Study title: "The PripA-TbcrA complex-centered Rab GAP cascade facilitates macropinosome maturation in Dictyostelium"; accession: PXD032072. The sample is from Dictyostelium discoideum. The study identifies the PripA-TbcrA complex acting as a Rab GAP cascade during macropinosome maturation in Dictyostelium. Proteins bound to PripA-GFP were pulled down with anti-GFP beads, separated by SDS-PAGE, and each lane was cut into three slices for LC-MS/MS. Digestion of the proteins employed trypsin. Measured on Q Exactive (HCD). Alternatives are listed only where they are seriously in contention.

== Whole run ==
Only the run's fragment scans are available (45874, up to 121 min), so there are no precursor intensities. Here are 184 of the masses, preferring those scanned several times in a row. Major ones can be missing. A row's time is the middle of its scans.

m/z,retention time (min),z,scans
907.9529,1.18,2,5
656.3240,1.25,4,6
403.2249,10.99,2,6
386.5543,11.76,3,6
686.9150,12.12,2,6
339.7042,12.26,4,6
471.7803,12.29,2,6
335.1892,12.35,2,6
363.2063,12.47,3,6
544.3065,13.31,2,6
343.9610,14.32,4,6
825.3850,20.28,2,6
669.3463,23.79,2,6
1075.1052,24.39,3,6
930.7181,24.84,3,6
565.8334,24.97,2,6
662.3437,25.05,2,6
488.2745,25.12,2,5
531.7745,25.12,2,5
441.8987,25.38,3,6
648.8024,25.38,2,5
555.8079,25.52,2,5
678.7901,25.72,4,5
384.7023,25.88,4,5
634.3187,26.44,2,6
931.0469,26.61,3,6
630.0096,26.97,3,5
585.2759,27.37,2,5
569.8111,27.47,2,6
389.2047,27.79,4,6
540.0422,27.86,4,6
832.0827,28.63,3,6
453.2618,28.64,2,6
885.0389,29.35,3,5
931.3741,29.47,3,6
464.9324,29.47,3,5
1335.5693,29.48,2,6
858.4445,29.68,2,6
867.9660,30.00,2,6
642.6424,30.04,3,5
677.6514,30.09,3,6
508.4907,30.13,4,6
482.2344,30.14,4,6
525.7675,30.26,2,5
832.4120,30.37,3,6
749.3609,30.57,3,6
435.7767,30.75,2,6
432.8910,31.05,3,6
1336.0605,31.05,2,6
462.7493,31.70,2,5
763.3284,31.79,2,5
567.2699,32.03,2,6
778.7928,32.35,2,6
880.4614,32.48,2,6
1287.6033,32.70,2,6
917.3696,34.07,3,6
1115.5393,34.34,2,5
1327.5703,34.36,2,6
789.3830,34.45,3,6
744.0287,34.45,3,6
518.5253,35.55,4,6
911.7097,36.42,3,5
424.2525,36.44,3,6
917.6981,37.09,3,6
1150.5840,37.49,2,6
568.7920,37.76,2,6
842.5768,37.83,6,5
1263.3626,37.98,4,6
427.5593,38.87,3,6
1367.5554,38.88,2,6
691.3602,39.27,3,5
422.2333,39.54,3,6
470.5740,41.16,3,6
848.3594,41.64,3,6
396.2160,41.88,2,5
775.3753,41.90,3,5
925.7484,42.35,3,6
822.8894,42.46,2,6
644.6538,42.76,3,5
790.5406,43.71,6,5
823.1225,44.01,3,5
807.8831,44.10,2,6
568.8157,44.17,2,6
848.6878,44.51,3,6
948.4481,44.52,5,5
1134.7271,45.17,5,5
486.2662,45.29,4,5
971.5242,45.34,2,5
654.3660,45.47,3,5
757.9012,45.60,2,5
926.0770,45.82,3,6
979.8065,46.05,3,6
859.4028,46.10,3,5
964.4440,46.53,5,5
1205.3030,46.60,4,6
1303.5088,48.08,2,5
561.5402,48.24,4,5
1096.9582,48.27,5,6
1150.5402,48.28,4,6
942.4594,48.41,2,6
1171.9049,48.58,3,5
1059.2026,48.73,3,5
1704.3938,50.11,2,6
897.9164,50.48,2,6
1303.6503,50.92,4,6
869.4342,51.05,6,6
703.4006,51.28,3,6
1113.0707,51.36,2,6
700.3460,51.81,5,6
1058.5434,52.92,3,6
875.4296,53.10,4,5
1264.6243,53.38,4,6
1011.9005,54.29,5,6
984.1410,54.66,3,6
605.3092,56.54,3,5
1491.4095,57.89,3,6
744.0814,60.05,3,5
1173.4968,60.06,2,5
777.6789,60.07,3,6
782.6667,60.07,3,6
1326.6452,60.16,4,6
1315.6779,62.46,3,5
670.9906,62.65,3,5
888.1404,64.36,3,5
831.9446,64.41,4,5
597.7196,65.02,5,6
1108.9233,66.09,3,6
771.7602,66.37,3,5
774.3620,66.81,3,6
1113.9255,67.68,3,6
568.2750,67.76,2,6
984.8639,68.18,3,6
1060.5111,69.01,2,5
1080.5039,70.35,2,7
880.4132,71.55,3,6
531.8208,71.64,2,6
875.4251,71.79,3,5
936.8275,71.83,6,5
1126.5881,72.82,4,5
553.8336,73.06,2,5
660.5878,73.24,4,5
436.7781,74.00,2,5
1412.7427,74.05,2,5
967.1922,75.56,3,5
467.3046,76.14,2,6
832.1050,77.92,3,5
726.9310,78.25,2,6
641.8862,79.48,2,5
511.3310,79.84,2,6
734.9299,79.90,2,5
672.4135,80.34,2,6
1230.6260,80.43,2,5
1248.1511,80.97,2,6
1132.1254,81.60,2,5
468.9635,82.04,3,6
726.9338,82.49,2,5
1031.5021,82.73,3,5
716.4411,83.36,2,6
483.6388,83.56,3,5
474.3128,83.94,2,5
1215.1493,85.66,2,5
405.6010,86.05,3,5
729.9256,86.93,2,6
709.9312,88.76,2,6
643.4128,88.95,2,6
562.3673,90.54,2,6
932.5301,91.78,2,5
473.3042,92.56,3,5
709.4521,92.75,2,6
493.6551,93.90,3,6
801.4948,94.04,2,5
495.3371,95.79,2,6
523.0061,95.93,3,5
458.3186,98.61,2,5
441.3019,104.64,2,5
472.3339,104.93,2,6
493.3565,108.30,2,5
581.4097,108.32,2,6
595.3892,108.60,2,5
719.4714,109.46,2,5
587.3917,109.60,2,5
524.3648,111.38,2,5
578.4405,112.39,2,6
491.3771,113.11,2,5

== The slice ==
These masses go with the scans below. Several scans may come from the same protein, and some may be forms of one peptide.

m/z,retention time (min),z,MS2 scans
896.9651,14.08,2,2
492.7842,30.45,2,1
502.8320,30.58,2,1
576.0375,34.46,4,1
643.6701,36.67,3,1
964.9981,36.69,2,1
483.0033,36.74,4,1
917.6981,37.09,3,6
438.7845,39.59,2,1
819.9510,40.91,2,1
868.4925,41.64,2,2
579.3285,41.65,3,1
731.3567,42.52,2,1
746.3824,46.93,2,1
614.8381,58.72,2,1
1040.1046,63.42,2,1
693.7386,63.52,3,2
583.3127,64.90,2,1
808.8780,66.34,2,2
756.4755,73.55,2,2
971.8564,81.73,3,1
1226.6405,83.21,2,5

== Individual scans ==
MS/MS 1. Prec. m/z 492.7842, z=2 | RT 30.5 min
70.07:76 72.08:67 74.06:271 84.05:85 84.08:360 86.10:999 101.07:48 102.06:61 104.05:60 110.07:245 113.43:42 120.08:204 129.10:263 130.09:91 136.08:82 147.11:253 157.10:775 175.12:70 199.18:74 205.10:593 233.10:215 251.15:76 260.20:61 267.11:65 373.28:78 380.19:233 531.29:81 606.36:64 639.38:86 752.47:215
Assigned peaks: y1 at 147.11, y2 at 260.20, y3 at 373.28, y5 at 639.38, y6 at 752.47, b2 at 233.10, y1-H2O at 129.10, y1-NH3 at 130.09, a1 at 74.06, a2 at 205.10, internal-HL at 251.15, internal-EH at 267.11, internal-IEH at 380.19, immonium E-H2O at 84.05, immonium K-NH3 at 84.08, immonium L/I at 86.10, immonium E at 102.06, immonium M at 104.05, immonium H at 110.07
Putative peptide: TMIEHLIK
Est. probability: 99%
Protein: Dynamin-A (dymA, Q94464)

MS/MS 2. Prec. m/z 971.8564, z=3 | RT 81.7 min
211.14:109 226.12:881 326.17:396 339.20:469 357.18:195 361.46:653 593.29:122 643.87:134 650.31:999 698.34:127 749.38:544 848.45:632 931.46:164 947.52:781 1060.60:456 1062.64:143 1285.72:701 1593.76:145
Assigned peaks: y6 at 593.29, y7 at 650.31, y8 at 749.38, y9 at 848.45, y10 at 947.52, y11 at 1060.60, y13 at 1285.72, b3 at 357.18, internal-PL at 211.14, internal-PQ at 226.12, internal-DPL at 326.17, internal-LPQ at 339.20
Putative peptide: LQDVFNTLGSDPLDLPQIVVVGSQSSGK
Est. probability: 90%
Protein: Dynamin-A (dymA, Q94464)

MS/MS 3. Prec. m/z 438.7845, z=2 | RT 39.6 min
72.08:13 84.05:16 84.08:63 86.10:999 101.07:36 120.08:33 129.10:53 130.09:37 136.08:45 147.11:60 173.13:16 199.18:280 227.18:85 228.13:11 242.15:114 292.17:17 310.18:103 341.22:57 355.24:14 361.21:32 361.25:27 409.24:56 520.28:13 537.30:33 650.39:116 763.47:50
Assigned peaks: y1 at 147.11, y2 at 310.18, y3 at 409.24, y4 at 537.30, y5 at 650.39, y6 at 763.47, b2 at 227.18, y1-H2O at 129.10, y1-NH3 at 130.09, y2-H2O at 292.17, a2 at 199.18, internal-QV at 228.13, internal-LQ at 242.15, internal-LQV at 341.22, internal-LLQ at 355.24, immonium V at 72.08, immonium Q-NH3 at 84.05, immonium K-NH3 at 84.08, immonium L/I at 86.10, immonium Q at 101.07, immonium Y at 136.08
Putative peptide: LLLQVYK
Est. probability: 98%
Protein: Uncharacterized protein (DDB_G0294587, Q1ZXP2)

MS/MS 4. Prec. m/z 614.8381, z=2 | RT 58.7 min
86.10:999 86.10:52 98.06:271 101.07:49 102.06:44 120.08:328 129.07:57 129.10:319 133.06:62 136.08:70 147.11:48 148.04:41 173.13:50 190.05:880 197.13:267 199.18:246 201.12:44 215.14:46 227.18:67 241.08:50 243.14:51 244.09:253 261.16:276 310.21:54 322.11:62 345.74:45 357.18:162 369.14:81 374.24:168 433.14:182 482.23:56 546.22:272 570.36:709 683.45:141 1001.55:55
Assigned peaks: y1 at 147.11, y2 at 261.16, y3 at 374.24, y5 at 570.36, y6 at 683.45, b1 at 190.05, b3 at 433.14, b4 at 546.22, y1-H2O at 129.10, b2-CH4SO at 241.08, b3-CH4SO at 369.14, b4-CH4SO at 482.23, internal-PV at 197.13, internal-LI-CO at 199.18, internal-LI at 227.18, internal-DQ at 244.09, internal-IPV at 310.21, internal-DQL at 357.18, immonium L/I at 86.10, immonium Q at 101.07
Putative peptide: (ac)-M(ox)DQLIPVINK
Est. probability: 99%
Protein: Dynamin-A (dymA, Q94464)

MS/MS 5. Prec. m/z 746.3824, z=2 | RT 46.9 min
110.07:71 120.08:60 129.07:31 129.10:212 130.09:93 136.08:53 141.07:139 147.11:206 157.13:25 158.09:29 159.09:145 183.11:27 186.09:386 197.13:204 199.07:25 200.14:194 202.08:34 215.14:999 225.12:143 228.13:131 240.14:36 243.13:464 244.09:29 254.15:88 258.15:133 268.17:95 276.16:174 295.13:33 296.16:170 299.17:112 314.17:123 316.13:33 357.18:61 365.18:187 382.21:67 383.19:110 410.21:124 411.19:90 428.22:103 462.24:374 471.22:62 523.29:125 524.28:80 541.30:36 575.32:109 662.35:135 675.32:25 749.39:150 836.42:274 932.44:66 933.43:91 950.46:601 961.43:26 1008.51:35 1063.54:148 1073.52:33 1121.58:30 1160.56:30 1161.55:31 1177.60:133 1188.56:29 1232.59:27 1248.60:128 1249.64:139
Assigned peaks: y1 at 147.11, y2 at 276.16, y3 at 462.24, y4 at 575.32, y5 at 662.35, y6 at 749.39, y7 at 836.42, y8 at 950.46, y9 at 1063.54, y10 at 1177.60, b2 at 243.13, b3 at 314.17, b4 at 428.22, b5 at 541.30, y1-H2O at 129.10, y1-NH3 at 130.09, y2-H2O at 258.15, y8-H2O at 932.44, y8-NH3 at 933.43, y10-NH3 at 1160.56, b2-H2O at 225.12, b3-H2O at 296.16, b4-H2O at 410.21, b4-NH3 at 411.19, b5-H2O at 523.29, a2 at 215.14, internal-AN-CO at 158.09, internal-AN at 186.09, internal-NI-CO at 200.14, internal-NS at 202.08, internal-NI at 228.13, internal-LAN at 299.17, internal-WE at 316.13, immonium W at 159.09
Putative peptide: ELANINSSSLWEK via the M+1 peak
Est. probability: 99%
Protein: Uncharacterized protein (DDB_G0294587, Q1ZXP2)

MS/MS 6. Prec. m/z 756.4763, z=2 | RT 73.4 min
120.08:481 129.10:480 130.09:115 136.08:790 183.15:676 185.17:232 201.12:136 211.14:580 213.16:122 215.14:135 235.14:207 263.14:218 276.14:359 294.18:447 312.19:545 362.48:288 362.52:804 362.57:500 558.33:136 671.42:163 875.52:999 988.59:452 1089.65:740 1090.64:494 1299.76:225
Assigned peaks: y5 at 558.33, y6 at 671.42, y8 at 875.52, y9 at 988.59, y10 at 1089.65, y12 at 1299.76, b2 at 213.16, a2 at 185.17, internal-PLT-H2O at 294.18, internal-PLT at 312.19, immonium F at 120.08
Putative peptide: VIPLTLGFIGVINR
Est. probability: 90%
Protein: Dynamin-A (dymA, Q94464)

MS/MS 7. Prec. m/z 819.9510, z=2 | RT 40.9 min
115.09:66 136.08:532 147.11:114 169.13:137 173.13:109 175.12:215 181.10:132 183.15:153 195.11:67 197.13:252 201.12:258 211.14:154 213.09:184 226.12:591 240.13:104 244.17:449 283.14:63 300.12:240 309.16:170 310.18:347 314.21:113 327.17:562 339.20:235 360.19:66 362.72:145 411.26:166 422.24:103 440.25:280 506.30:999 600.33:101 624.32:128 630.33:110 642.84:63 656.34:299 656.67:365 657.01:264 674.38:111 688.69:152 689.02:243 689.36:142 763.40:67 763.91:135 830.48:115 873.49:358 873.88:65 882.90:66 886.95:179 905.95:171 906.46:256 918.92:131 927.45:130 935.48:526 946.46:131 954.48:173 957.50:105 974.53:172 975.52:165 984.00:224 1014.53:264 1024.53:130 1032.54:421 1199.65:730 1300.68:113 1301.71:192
Assigned peaks: y1 at 147.11, y2 at 244.17, y7 at 873.49, y8 at 974.53, y10 at 1199.65, y10 2+ at 600.33, y11 at 1300.68, y13 2+ at 763.40, b2 at 211.14, b3 at 339.20, b4 at 440.25, y8-NH3 at 957.50, b4-H2O at 422.24, a2 at 183.15, internal-PQT-H2O at 309.16, internal-PQT at 327.17, internal-PLQYQ at 630.33, immonium Y at 136.08
Putative peptide: LPQTPQTPLQYQPK
Est. probability: 99%
Protein: Uncharacterized protein (DDB_G0294587, Q1ZXP2)

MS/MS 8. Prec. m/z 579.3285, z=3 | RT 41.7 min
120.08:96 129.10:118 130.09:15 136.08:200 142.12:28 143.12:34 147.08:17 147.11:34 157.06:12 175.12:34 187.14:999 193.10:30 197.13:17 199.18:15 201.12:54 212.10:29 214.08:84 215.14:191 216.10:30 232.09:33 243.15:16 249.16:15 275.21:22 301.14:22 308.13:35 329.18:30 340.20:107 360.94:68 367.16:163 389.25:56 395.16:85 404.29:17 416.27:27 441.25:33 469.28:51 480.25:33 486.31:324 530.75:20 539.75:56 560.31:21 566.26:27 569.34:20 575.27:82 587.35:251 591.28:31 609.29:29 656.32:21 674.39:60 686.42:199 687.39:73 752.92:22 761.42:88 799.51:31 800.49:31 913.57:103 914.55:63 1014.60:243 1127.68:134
Assigned peaks: y1 at 147.11, y2 at 275.21, y3 at 389.25, y4 at 486.31, y5 at 587.35, y6 at 686.42, y7 at 799.51, y9 at 1014.60, y10 at 1127.68, y12 2+ at 674.39, y14 2+ at 761.42, b2 at 215.14, b6 at 609.29, y1-H2O at 129.10, y1-NH3 at 130.09, y4-NH3 at 469.28, y5-H2O at 569.34, b2-H2O at 197.13, b6-H2O at 591.28, a2 at 187.14, internal-LS at 201.12, internal-PN at 212.10, internal-SSG-H2O at 214.08, internal-TN at 216.10, internal-SSG at 232.09, internal-NK at 243.15, internal-SGY at 308.13, internal-ITN at 329.18, internal-PNK at 340.20, internal-SSGY at 395.16, internal-TPNK at 441.25, immonium Y at 136.08
Putative peptide: TLSSGYITNLVTPNKK
Est. probability: 99%
Protein: Uncharacterized protein (DDB_G0294587, Q1ZXP2)

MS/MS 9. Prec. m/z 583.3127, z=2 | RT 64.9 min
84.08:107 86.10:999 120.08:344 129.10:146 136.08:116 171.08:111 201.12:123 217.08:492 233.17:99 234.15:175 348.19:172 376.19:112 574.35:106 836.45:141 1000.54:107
Assigned peaks: y2 at 234.15, y3 at 348.19, y5 at 574.35, y7 at 836.45, b2 at 217.08, y1-H2O at 129.10, internal-DLF at 376.19, immonium K-NH3 at 84.08, immonium L/I at 86.10, immonium F at 120.08
Putative peptide: TDLFDLLNSK
Est. probability: 99%
Protein: J domain-containing protein (dnajc13, Q54LZ3)

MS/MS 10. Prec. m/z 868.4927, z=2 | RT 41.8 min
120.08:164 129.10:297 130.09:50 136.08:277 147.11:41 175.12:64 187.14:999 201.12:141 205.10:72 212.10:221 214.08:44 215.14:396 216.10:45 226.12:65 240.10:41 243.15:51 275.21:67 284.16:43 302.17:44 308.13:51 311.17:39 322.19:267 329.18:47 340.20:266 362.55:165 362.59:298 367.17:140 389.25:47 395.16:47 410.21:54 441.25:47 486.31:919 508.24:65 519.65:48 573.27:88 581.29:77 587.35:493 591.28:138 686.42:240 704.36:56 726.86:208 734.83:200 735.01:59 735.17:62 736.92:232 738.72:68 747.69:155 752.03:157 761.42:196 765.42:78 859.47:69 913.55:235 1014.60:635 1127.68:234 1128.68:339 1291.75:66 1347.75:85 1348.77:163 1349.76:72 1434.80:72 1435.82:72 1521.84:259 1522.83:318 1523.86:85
Same neutral mass as scan 8, at another charge and at about the same time. The peaks in common include that scan's y2, y3, y4, y5, y6, y9, y10 and y14 2+.
Assigned peaks: y1 at 147.11, y2 at 275.21, y3 at 389.25, y4 at 486.31, y5 at 587.35, y6 at 686.42, y8 at 913.55, y9 at 1014.60, y10 at 1127.68, y12 at 1347.75, y13 at 1434.80, y14 at 1521.84, y14 2+ at 761.42, b2 at 215.14, b3 at 302.17, y1-H2O at 129.10, y1-NH3 at 130.09, b3-H2O at 284.16, b6-H2O at 591.28, b7-H2O at 704.36, a2 at 187.14, prec-H2O 2+ at 859.47, internal-LS at 201.12, internal-PN at 212.10, internal-TN at 216.10, internal-NK at 243.15, internal-SGY at 308.13, internal-ITN-H2O at 311.17, internal-ITN at 329.18, internal-PNK at 340.20, internal-SSGY at 395.16, internal-TPNK at 441.25, immonium Y at 136.08, y13 isotope at 1435.82
Putative peptide: TLSSGYITNLVTPNKK
Est. probability: 99%
Protein: Uncharacterized protein (DDB_G0294587, Q1ZXP2)

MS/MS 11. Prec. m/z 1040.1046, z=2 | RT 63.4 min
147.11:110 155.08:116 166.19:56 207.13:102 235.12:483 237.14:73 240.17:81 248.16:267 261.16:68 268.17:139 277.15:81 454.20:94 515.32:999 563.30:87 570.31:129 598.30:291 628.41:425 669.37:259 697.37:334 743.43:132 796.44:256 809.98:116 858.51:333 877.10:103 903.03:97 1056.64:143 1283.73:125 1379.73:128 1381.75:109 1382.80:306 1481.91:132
Assigned peaks: y1 at 147.11, y2 at 248.16, y5 at 515.32, y6 at 628.41, y7 at 743.43, y10 at 1056.64, y12 at 1283.73, y13 at 1382.80, y14 at 1481.91, y15 2+ at 809.98, y16 2+ at 858.51, b2 at 277.15, b5 at 598.30, b6 at 697.37, b7 at 796.44, a6 at 669.37, internal-PG at 155.08, internal-PH-CO at 207.13, internal-PH at 235.12, internal-HV at 237.14, internal-LPG at 268.17
Putative peptide: IYSPHVVNLTLVDLPGITK
Est. probability: 99%
Protein: Dynamin-A (dymA, Q94464)

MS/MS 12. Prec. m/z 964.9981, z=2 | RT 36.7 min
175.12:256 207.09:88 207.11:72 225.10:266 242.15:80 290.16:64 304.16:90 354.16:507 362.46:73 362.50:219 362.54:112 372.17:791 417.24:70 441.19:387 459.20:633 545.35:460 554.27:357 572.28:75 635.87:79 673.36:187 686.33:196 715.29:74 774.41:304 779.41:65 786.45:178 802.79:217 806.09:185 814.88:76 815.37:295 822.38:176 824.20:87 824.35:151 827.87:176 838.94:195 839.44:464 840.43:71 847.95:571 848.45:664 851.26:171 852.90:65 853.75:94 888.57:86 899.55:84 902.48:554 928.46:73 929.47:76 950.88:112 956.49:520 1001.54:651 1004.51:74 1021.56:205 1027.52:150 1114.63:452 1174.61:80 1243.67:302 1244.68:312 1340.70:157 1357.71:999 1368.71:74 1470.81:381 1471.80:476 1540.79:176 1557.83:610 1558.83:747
Assigned peaks: y1 at 175.12, y2 at 304.16, y3 at 417.24, y4 at 545.35, y6 at 774.41, y7 at 902.48, y8 at 1001.54, y9 at 1114.63, y10 at 1243.67, y11 at 1357.71, y12 at 1470.81, y13 at 1557.83, y13 2+ at 779.41, y14 2+ at 847.95, b3 at 372.17, b4 at 459.20, b5 at 572.28, b6 at 686.33, b7 at 815.37, b8 at 928.46, b9 at 1027.52, y11-NH3 at 1340.70, y13-NH3 at 1540.79, y14-H2O 2+ at 838.94, y14-NH3 2+ at 839.44, b3-H2O at 354.16, b4-H2O at 441.19, b5-H2O at 554.27, a2 at 207.11, prec-NH3 2+ at 956.49, internal-HS-H2O at 207.09, internal-HS at 225.10, y14 2+ isotope at 848.45, b8 isotope at 929.47, y10 isotope at 1244.68, y12 isotope at 1471.80, y13 isotope at 1558.83
Putative peptide: SFHSINELVQNDKIER
Est. probability: 99%
Protein: Uncharacterized protein (DDB_G0294587, Q1ZXP2)

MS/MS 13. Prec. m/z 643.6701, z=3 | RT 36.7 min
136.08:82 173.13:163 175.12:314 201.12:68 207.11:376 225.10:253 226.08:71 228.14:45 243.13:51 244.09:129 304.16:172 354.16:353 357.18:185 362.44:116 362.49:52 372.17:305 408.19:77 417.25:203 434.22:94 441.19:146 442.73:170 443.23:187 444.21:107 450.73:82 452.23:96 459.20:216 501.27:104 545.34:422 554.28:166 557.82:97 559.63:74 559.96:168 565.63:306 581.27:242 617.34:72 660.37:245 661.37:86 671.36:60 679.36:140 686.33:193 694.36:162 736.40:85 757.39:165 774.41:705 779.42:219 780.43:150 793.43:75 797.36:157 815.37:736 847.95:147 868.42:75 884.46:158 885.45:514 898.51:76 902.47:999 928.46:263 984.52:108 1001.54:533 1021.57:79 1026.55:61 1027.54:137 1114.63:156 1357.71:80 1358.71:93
Same neutral mass as scan 12, at another charge and at about the same time. Recurring here: scan 12's y4, y6, y7, y8, y9, y11, y13 2+ and y14 2+.
Assigned peaks: y1 at 175.12, y2 at 304.16, y3 at 417.25, y4 at 545.34, y5 at 660.37, y6 at 774.41, y7 at 902.47, y8 at 1001.54, y8 2+ at 501.27, y9 at 1114.63, y9 2+ at 557.82, y11 at 1357.71, y11 2+ at 679.36, y13 2+ at 779.42, y14 2+ at 847.95, y14 3+ at 565.63, b3 at 372.17, b4 at 459.20, b6 at 686.33, b7 at 815.37, b7 2+ at 408.19, b8 at 928.46, y6-NH3 at 757.39, y7-H2O at 884.46, y7-NH3 at 885.45, y7-H2O 2+ at 442.73, y7-NH3 2+ at 443.23, y8-NH3 at 984.52, b3-H2O at 354.16, b4-H2O at 441.19, b5-H2O at 554.28, b7-H2O at 797.36, a2 at 207.11, internal-SI-CO at 173.13, internal-SI at 201.12, internal-HS at 225.10, internal-NE-H2O at 226.08, internal-IN at 228.14, internal-NE at 244.09, internal-INE at 357.18, y11 isotope at 1358.71
Putative peptide: SFHSINELVQNDKIER
Est. probability: 99%
Protein: Uncharacterized protein (DDB_G0294587, Q1ZXP2)

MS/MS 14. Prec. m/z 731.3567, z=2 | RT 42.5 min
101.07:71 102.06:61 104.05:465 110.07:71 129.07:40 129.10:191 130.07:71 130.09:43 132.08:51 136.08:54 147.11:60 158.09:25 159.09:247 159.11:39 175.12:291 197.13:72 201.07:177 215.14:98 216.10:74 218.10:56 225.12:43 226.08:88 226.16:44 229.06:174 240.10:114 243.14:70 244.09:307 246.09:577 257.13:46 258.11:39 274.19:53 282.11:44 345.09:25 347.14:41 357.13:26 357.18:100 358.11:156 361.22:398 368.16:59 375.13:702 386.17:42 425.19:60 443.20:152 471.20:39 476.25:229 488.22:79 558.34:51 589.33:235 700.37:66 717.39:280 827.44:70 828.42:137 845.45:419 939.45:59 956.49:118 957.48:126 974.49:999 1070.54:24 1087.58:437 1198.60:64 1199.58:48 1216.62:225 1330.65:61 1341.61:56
Assigned peaks: y1 at 175.12, y2 at 274.19, y3 at 361.22, y4 at 476.25, y5 at 589.33, y6 at 717.39, y7 at 845.45, y8 at 974.49, y9 at 1087.58, y10 at 1216.62, b2 at 246.09, b3 at 375.13, b4 at 488.22, y1-NH3 at 158.09, y6-NH3 at 700.37, y7-H2O at 827.44, y7-NH3 at 828.42, y8-H2O at 956.49, y8-NH3 at 957.48, y10-H2O at 1198.60, b2-NH3 at 229.06, b3-NH3 at 358.11, b4-NH3 at 471.20, a2 at 218.10, a3 at 347.14, internal-EI-CO at 215.14, internal-NE-CO at 216.10, internal-EI-H2O at 225.12, internal-NE-H2O at 226.08, internal-EQ-H2O at 240.10, internal-EI at 243.14, internal-NE at 244.09, internal-QQ at 257.13, internal-EQ at 258.11, internal-NEI at 357.18, internal-EQQ-H2O at 368.16, internal-EQQ at 386.17, immonium Q at 101.07, immonium E at 102.06, immonium M at 104.05
Putative peptide: MNEIEQQLDSVR
Est. probability: 99%
Protein: Uncharacterized protein (DDB_G0294587, Q1ZXP2)

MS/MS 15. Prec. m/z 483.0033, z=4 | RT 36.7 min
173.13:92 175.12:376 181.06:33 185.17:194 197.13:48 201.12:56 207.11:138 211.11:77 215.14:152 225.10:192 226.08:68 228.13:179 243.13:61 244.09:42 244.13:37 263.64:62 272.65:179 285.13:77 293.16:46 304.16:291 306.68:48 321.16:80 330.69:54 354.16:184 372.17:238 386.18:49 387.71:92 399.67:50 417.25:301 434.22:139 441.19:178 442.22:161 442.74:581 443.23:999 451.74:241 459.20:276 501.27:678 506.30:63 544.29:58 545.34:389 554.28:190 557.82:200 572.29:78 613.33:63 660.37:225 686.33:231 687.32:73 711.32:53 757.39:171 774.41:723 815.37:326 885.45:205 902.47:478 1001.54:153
Same neutral mass as scan 12, at another charge and at about the same time. The peaks in common include that scan's b7, y1, y2, y3, y4, y6, y7 and y8.
Assigned peaks: y1 at 175.12, y2 at 304.16, y3 at 417.25, y4 at 545.34, y5 at 660.37, y5 2+ at 330.69, y6 at 774.41, y6 2+ at 387.71, y7 at 902.47, y7 2+ at 451.74, y8 at 1001.54, y8 2+ at 501.27, y9 2+ at 557.82, b3 at 372.17, b4 at 459.20, b5 at 572.29, b6 at 686.33, b7 at 815.37, y6-NH3 at 757.39, y7-NH3 at 885.45, y7-H2O 2+ at 442.74, y7-NH3 2+ at 443.23, y10-H2O 2+ at 613.33, b3-H2O at 354.16, b4-H2O at 441.19, b5-H2O at 554.28, b7-NH3 2+ at 399.67, a2 at 207.11, internal-SI-CO at 173.13, internal-SI at 201.12, internal-EL-CO at 215.14, internal-HS at 225.10, internal-NE-H2O at 226.08, internal-IN at 228.13, internal-EL at 243.13, internal-NE at 244.09, internal-DK at 244.13, internal-FH at 285.13
Putative peptide: SFHSINELVQNDKIER
Est. probability: 99%
Protein: Uncharacterized protein (DDB_G0294587, Q1ZXP2)

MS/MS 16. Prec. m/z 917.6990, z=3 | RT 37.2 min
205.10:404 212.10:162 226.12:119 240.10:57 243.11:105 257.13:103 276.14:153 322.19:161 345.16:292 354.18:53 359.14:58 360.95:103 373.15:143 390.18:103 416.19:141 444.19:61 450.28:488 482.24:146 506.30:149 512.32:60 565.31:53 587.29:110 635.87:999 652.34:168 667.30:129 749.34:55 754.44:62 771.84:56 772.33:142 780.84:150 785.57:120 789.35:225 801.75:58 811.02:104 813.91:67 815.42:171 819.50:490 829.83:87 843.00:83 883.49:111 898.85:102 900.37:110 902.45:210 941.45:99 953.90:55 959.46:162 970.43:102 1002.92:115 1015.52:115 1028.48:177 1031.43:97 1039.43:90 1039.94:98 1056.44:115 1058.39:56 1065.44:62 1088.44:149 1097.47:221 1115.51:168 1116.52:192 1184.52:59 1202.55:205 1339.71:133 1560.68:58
Assigned peaks: no assignments
Putative peptide: none found

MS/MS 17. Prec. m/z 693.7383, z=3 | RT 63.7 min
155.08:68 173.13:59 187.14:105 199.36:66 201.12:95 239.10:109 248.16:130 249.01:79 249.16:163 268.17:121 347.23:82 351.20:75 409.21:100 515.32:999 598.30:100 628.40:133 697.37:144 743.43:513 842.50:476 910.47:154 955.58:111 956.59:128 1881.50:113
Same neutral mass as scan 11, at another charge and at about the same time. The peaks in common include that scan's b5, b6, y2, y5, y6 and y7.
Assigned peaks: y2 at 248.16, y5 at 515.32, y6 at 628.40, y7 at 743.43, y8 at 842.50, y9 at 955.58, b5 at 598.30, b6 at 697.37, b8 at 910.47, y4-NH3 2+ at 201.12, a2 at 249.16, internal-PG at 155.08, internal-LPG at 268.17
Putative peptide: IYSPHVVNLTLVDLPGITK
Est. probability: 99%
Protein: Dynamin-A (dymA, Q94464)

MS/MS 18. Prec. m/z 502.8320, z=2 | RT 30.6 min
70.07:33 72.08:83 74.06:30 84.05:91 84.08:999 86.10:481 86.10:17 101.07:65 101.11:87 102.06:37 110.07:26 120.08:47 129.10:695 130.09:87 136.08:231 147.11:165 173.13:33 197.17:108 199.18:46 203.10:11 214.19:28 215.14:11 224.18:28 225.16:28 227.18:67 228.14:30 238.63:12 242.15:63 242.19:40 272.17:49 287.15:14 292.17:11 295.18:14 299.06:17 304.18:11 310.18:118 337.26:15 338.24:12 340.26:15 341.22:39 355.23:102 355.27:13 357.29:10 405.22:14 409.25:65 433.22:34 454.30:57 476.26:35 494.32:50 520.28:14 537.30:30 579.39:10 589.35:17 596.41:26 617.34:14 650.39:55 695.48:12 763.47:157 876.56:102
Relative to scan 3, the neutral mass is about 128.10 Da heavier. The peaks in common include scan 3's y1, y2, y3, y4, y5 and y6. Moved by the same mass: scan 3's b2 to 355.27 (b3 here).
Assigned peaks: y1 at 147.11, y2 at 310.18, y3 at 409.25, y4 at 537.30, y5 at 650.39, y6 at 763.47, y7 at 876.56, b2 at 242.19, b3 at 355.27, b5 at 596.41, b6 at 695.48, y1-H2O at 129.10, y1-NH3 at 130.09, y2-H2O at 292.17, y4-NH3 at 520.28, b2-H2O at 224.18, b2-NH3 at 225.16, b3-H2O at 337.26, b3-NH3 at 338.24, b5-NH3 at 579.39, a1 at 101.11, a2 at 214.19, prec-NH3 2+ at 494.32, internal-LL-CO at 199.18, internal-LL at 227.18, internal-QV at 228.14, internal-LQ at 242.15, internal-LLL at 340.26, internal-LQV at 341.22, internal-LLQ at 355.23, internal-LLQV at 454.30, immonium V at 72.08, immonium Q-NH3 at 84.05, immonium K-NH3 at 84.08, immonium L/I at 86.10, immonium Q at 101.07, immonium Y at 136.08
Putative peptide: KLLLQVYK
Est. probability: 99%
Protein: Uncharacterized protein (DDB_G0294587, Q1ZXP2)

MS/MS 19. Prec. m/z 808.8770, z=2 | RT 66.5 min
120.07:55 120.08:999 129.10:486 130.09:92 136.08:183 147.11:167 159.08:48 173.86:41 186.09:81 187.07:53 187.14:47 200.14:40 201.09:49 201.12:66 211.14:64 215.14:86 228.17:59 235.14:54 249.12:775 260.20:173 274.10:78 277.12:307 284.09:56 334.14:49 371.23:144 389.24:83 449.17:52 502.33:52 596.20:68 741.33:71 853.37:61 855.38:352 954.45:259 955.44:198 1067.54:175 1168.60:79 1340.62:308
Assigned peaks: y1 at 147.11, y2 at 260.20, y9 at 1067.54, y10 at 1168.60, b2 at 277.12, b3 at 334.14, b4 at 449.17, y1-H2O at 129.10, y1-NH3 at 130.09, a2 at 249.12, internal-TL-CO at 187.14, internal-TL at 215.14, internal-GDT at 274.10, immonium F at 120.08, immonium Y at 136.08
Putative peptide: EFGDTTLDNSNYIK
Est. probability: 85%
Not ruled out: another sequence or form, 15%
Protein: EGF-like domain-containing protein (DDB_G0282707, Q54S23)

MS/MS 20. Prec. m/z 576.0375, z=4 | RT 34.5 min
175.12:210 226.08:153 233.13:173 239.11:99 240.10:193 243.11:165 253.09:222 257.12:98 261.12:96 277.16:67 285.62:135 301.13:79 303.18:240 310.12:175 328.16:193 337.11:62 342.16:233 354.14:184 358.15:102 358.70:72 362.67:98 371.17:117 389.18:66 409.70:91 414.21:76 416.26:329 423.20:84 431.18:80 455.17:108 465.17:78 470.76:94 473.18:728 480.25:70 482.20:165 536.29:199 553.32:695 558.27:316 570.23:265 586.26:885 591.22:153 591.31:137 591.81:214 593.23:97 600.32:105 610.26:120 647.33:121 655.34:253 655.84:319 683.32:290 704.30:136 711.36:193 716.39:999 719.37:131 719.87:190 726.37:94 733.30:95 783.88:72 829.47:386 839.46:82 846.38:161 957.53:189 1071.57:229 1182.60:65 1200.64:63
Assigned peaks: y1 at 175.12, y2 at 303.18, y3 at 416.26, y4 at 553.32, y4 2+ at 277.16, y5 at 716.39, y5 2+ at 358.70, y6 at 829.47, y7 at 957.53, y8 at 1071.57, y8 2+ at 536.29, y9 2+ at 600.32, b3 at 358.15, b4 at 473.18, b5 at 586.26, b6 at 683.32, b6 2+ at 342.16, b7 at 846.38, y7-NH3 2+ at 470.76, y9-NH3 at 1182.60, y9-NH3 2+ at 591.81, y10-NH3 2+ at 655.84, y11-NH3 2+ at 719.87, b4-H2O at 455.17, a5 at 558.27, internal-PY-CO at 233.13, internal-QN at 243.11, internal-HD at 253.09, internal-QQ at 257.12, internal-PY at 261.12, internal-YH at 301.13, internal-GHD at 310.12, internal-QQN at 371.17, internal-PYQ at 389.18, internal-IYH at 414.21, internal-GHDI at 423.20
Putative peptide: YGHDIPYQQQNQIYHLQR
Est. probability: 99%
Protein: Uncharacterized protein (DDB_G0294587, Q1ZXP2)

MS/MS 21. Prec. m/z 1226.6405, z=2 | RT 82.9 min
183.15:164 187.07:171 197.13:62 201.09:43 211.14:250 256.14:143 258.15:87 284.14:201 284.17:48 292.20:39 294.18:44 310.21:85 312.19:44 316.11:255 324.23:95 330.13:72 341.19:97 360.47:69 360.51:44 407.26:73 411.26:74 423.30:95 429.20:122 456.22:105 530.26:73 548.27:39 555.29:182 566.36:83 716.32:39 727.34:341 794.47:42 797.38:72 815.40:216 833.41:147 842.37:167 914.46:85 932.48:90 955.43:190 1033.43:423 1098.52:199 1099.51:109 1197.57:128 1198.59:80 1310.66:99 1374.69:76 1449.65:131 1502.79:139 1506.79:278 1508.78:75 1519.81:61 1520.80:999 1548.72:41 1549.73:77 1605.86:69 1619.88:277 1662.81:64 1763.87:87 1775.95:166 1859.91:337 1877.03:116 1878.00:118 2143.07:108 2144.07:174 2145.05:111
Assigned peaks: no assignments
Putative peptide: unassigned

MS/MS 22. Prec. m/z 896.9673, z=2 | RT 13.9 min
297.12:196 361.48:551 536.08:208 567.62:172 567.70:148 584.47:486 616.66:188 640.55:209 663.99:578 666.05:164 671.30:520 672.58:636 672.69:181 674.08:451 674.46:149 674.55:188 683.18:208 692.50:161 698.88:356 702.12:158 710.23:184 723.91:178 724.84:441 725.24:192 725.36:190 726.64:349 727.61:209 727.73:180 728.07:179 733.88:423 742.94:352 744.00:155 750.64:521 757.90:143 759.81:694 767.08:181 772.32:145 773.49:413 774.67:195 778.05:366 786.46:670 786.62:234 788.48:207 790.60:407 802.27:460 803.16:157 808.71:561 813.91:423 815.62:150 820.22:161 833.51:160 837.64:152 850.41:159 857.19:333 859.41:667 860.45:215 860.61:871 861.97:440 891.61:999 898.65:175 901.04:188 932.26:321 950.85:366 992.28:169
Assigned peaks: no assignments
Putative peptide: not identified

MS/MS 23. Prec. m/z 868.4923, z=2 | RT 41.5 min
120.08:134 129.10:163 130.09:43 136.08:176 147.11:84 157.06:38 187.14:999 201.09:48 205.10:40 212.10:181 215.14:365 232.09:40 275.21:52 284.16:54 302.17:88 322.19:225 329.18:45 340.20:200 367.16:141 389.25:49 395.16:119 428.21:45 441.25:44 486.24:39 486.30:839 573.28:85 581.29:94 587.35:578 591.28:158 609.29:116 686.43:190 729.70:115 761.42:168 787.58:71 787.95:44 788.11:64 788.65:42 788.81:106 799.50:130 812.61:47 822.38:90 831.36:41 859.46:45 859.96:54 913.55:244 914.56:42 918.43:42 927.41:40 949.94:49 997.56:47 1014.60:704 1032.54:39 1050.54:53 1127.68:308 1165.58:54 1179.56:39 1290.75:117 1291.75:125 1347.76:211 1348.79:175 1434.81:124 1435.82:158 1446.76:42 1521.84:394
Same precursor as scan 10 and at about the same time. The peaks in common include that scan's y6, y8, y9, y10, y12, y13, y14 and y14 2+.
Assigned peaks: y1 at 147.11, y2 at 275.21, y3 at 389.25, y4 at 486.30, y5 at 587.35, y6 at 686.43, y7 at 799.50, y8 at 913.55, y9 at 1014.60, y10 at 1127.68, y11 at 1290.75, y12 at 1347.76, y13 at 1434.81, y14 at 1521.84, y14 2+ at 761.42, b2 at 215.14, b3 at 302.17, b6 at 609.29, b10 at 1050.54, y1-H2O at 129.10, y1-NH3 at 130.09, y9-NH3 at 997.56, b3-H2O at 284.16, b5-H2O at 428.21, b6-H2O at 591.28, b10-H2O at 1032.54, a2 at 187.14, a6 at 581.29, internal-PN at 212.10, internal-SSG at 232.09, internal-ITN at 329.18, internal-PNK at 340.20, internal-SSGY at 395.16, internal-TPNK at 441.25, immonium Y at 136.08, y11 isotope at 1291.75, y13 isotope at 1435.82
Putative peptide: TLSSGYITNLVTPNKK
Est. probability: 99%
Protein: Uncharacterized protein (DDB_G0294587, Q1ZXP2)

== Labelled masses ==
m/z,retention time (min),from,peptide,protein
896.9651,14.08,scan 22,unknown,-
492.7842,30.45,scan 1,TMIEHLIK,dymA
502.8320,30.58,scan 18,KLLLQVYK,Uncharacterized protein (Q1ZXP2)
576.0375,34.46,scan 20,YGHDIPYQQQNQIYHLQR,Uncharacterized protein (Q1ZXP2)
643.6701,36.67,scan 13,SFHSINELVQNDKIER,Uncharacterized protein (Q1ZXP2)
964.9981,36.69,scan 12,SFHSINELVQNDKIER,Uncharacterized protein (Q1ZXP2)
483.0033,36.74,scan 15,SFHSINELVQNDKIER,Uncharacterized protein (Q1ZXP2)
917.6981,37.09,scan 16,unknown,-
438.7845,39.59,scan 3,LLLQVYK,Uncharacterized protein (Q1ZXP2)
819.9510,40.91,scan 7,LPQTPQTPLQYQPK,Uncharacterized protein (Q1ZXP2)
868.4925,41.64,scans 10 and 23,TLSSGYITNLVTPNKK,Uncharacterized protein (Q1ZXP2)
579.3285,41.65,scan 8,TLSSGYITNLVTPNKK,Uncharacterized protein (Q1ZXP2)
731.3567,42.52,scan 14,MNEIEQQLDSVR,Uncharacterized protein (Q1ZXP2)
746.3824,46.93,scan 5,ELANINSSSLWEK via the M+1 peak,Uncharacterized protein (Q1ZXP2)
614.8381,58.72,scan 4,(ac)-M(ox)DQLIPVINK,dymA
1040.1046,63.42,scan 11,IYSPHVVNLTLVDLPGITK,dymA
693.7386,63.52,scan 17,IYSPHVVNLTLVDLPGITK,dymA
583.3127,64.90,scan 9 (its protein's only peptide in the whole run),TDLFDLLNSK,dnajc13 (rests on one peptide)
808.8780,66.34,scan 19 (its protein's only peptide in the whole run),EFGDTTLDNSNYIK,EGF-like domain-containing protein (Q54S23) (rests on one peptide)
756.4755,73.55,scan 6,VIPLTLGFIGVINR,dymA
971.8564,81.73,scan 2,LQDVFNTLGSDPLDLPQIVVVGSQSSGK,dymA
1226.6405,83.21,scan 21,unknown,-

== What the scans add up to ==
- Scans 1, 2, 4, 6, 11 and 17: 5 peptides of Dynamin-A (dymA, Q94464). These scans cover residues 1-38, 126-144, 226-239 and 476-483 of its 853 residues.
- Scans 3, 5, 7, 8, 10, 12, 13, 14, 15, 18, 20 and 23: 8 peptides of Uncharacterized protein (DDB_G0294587, Q1ZXP2). These scans cover residues 239-250, 304-321, 611-626, 806-813, 833-861 and 1033-1046 of its 1182 residues.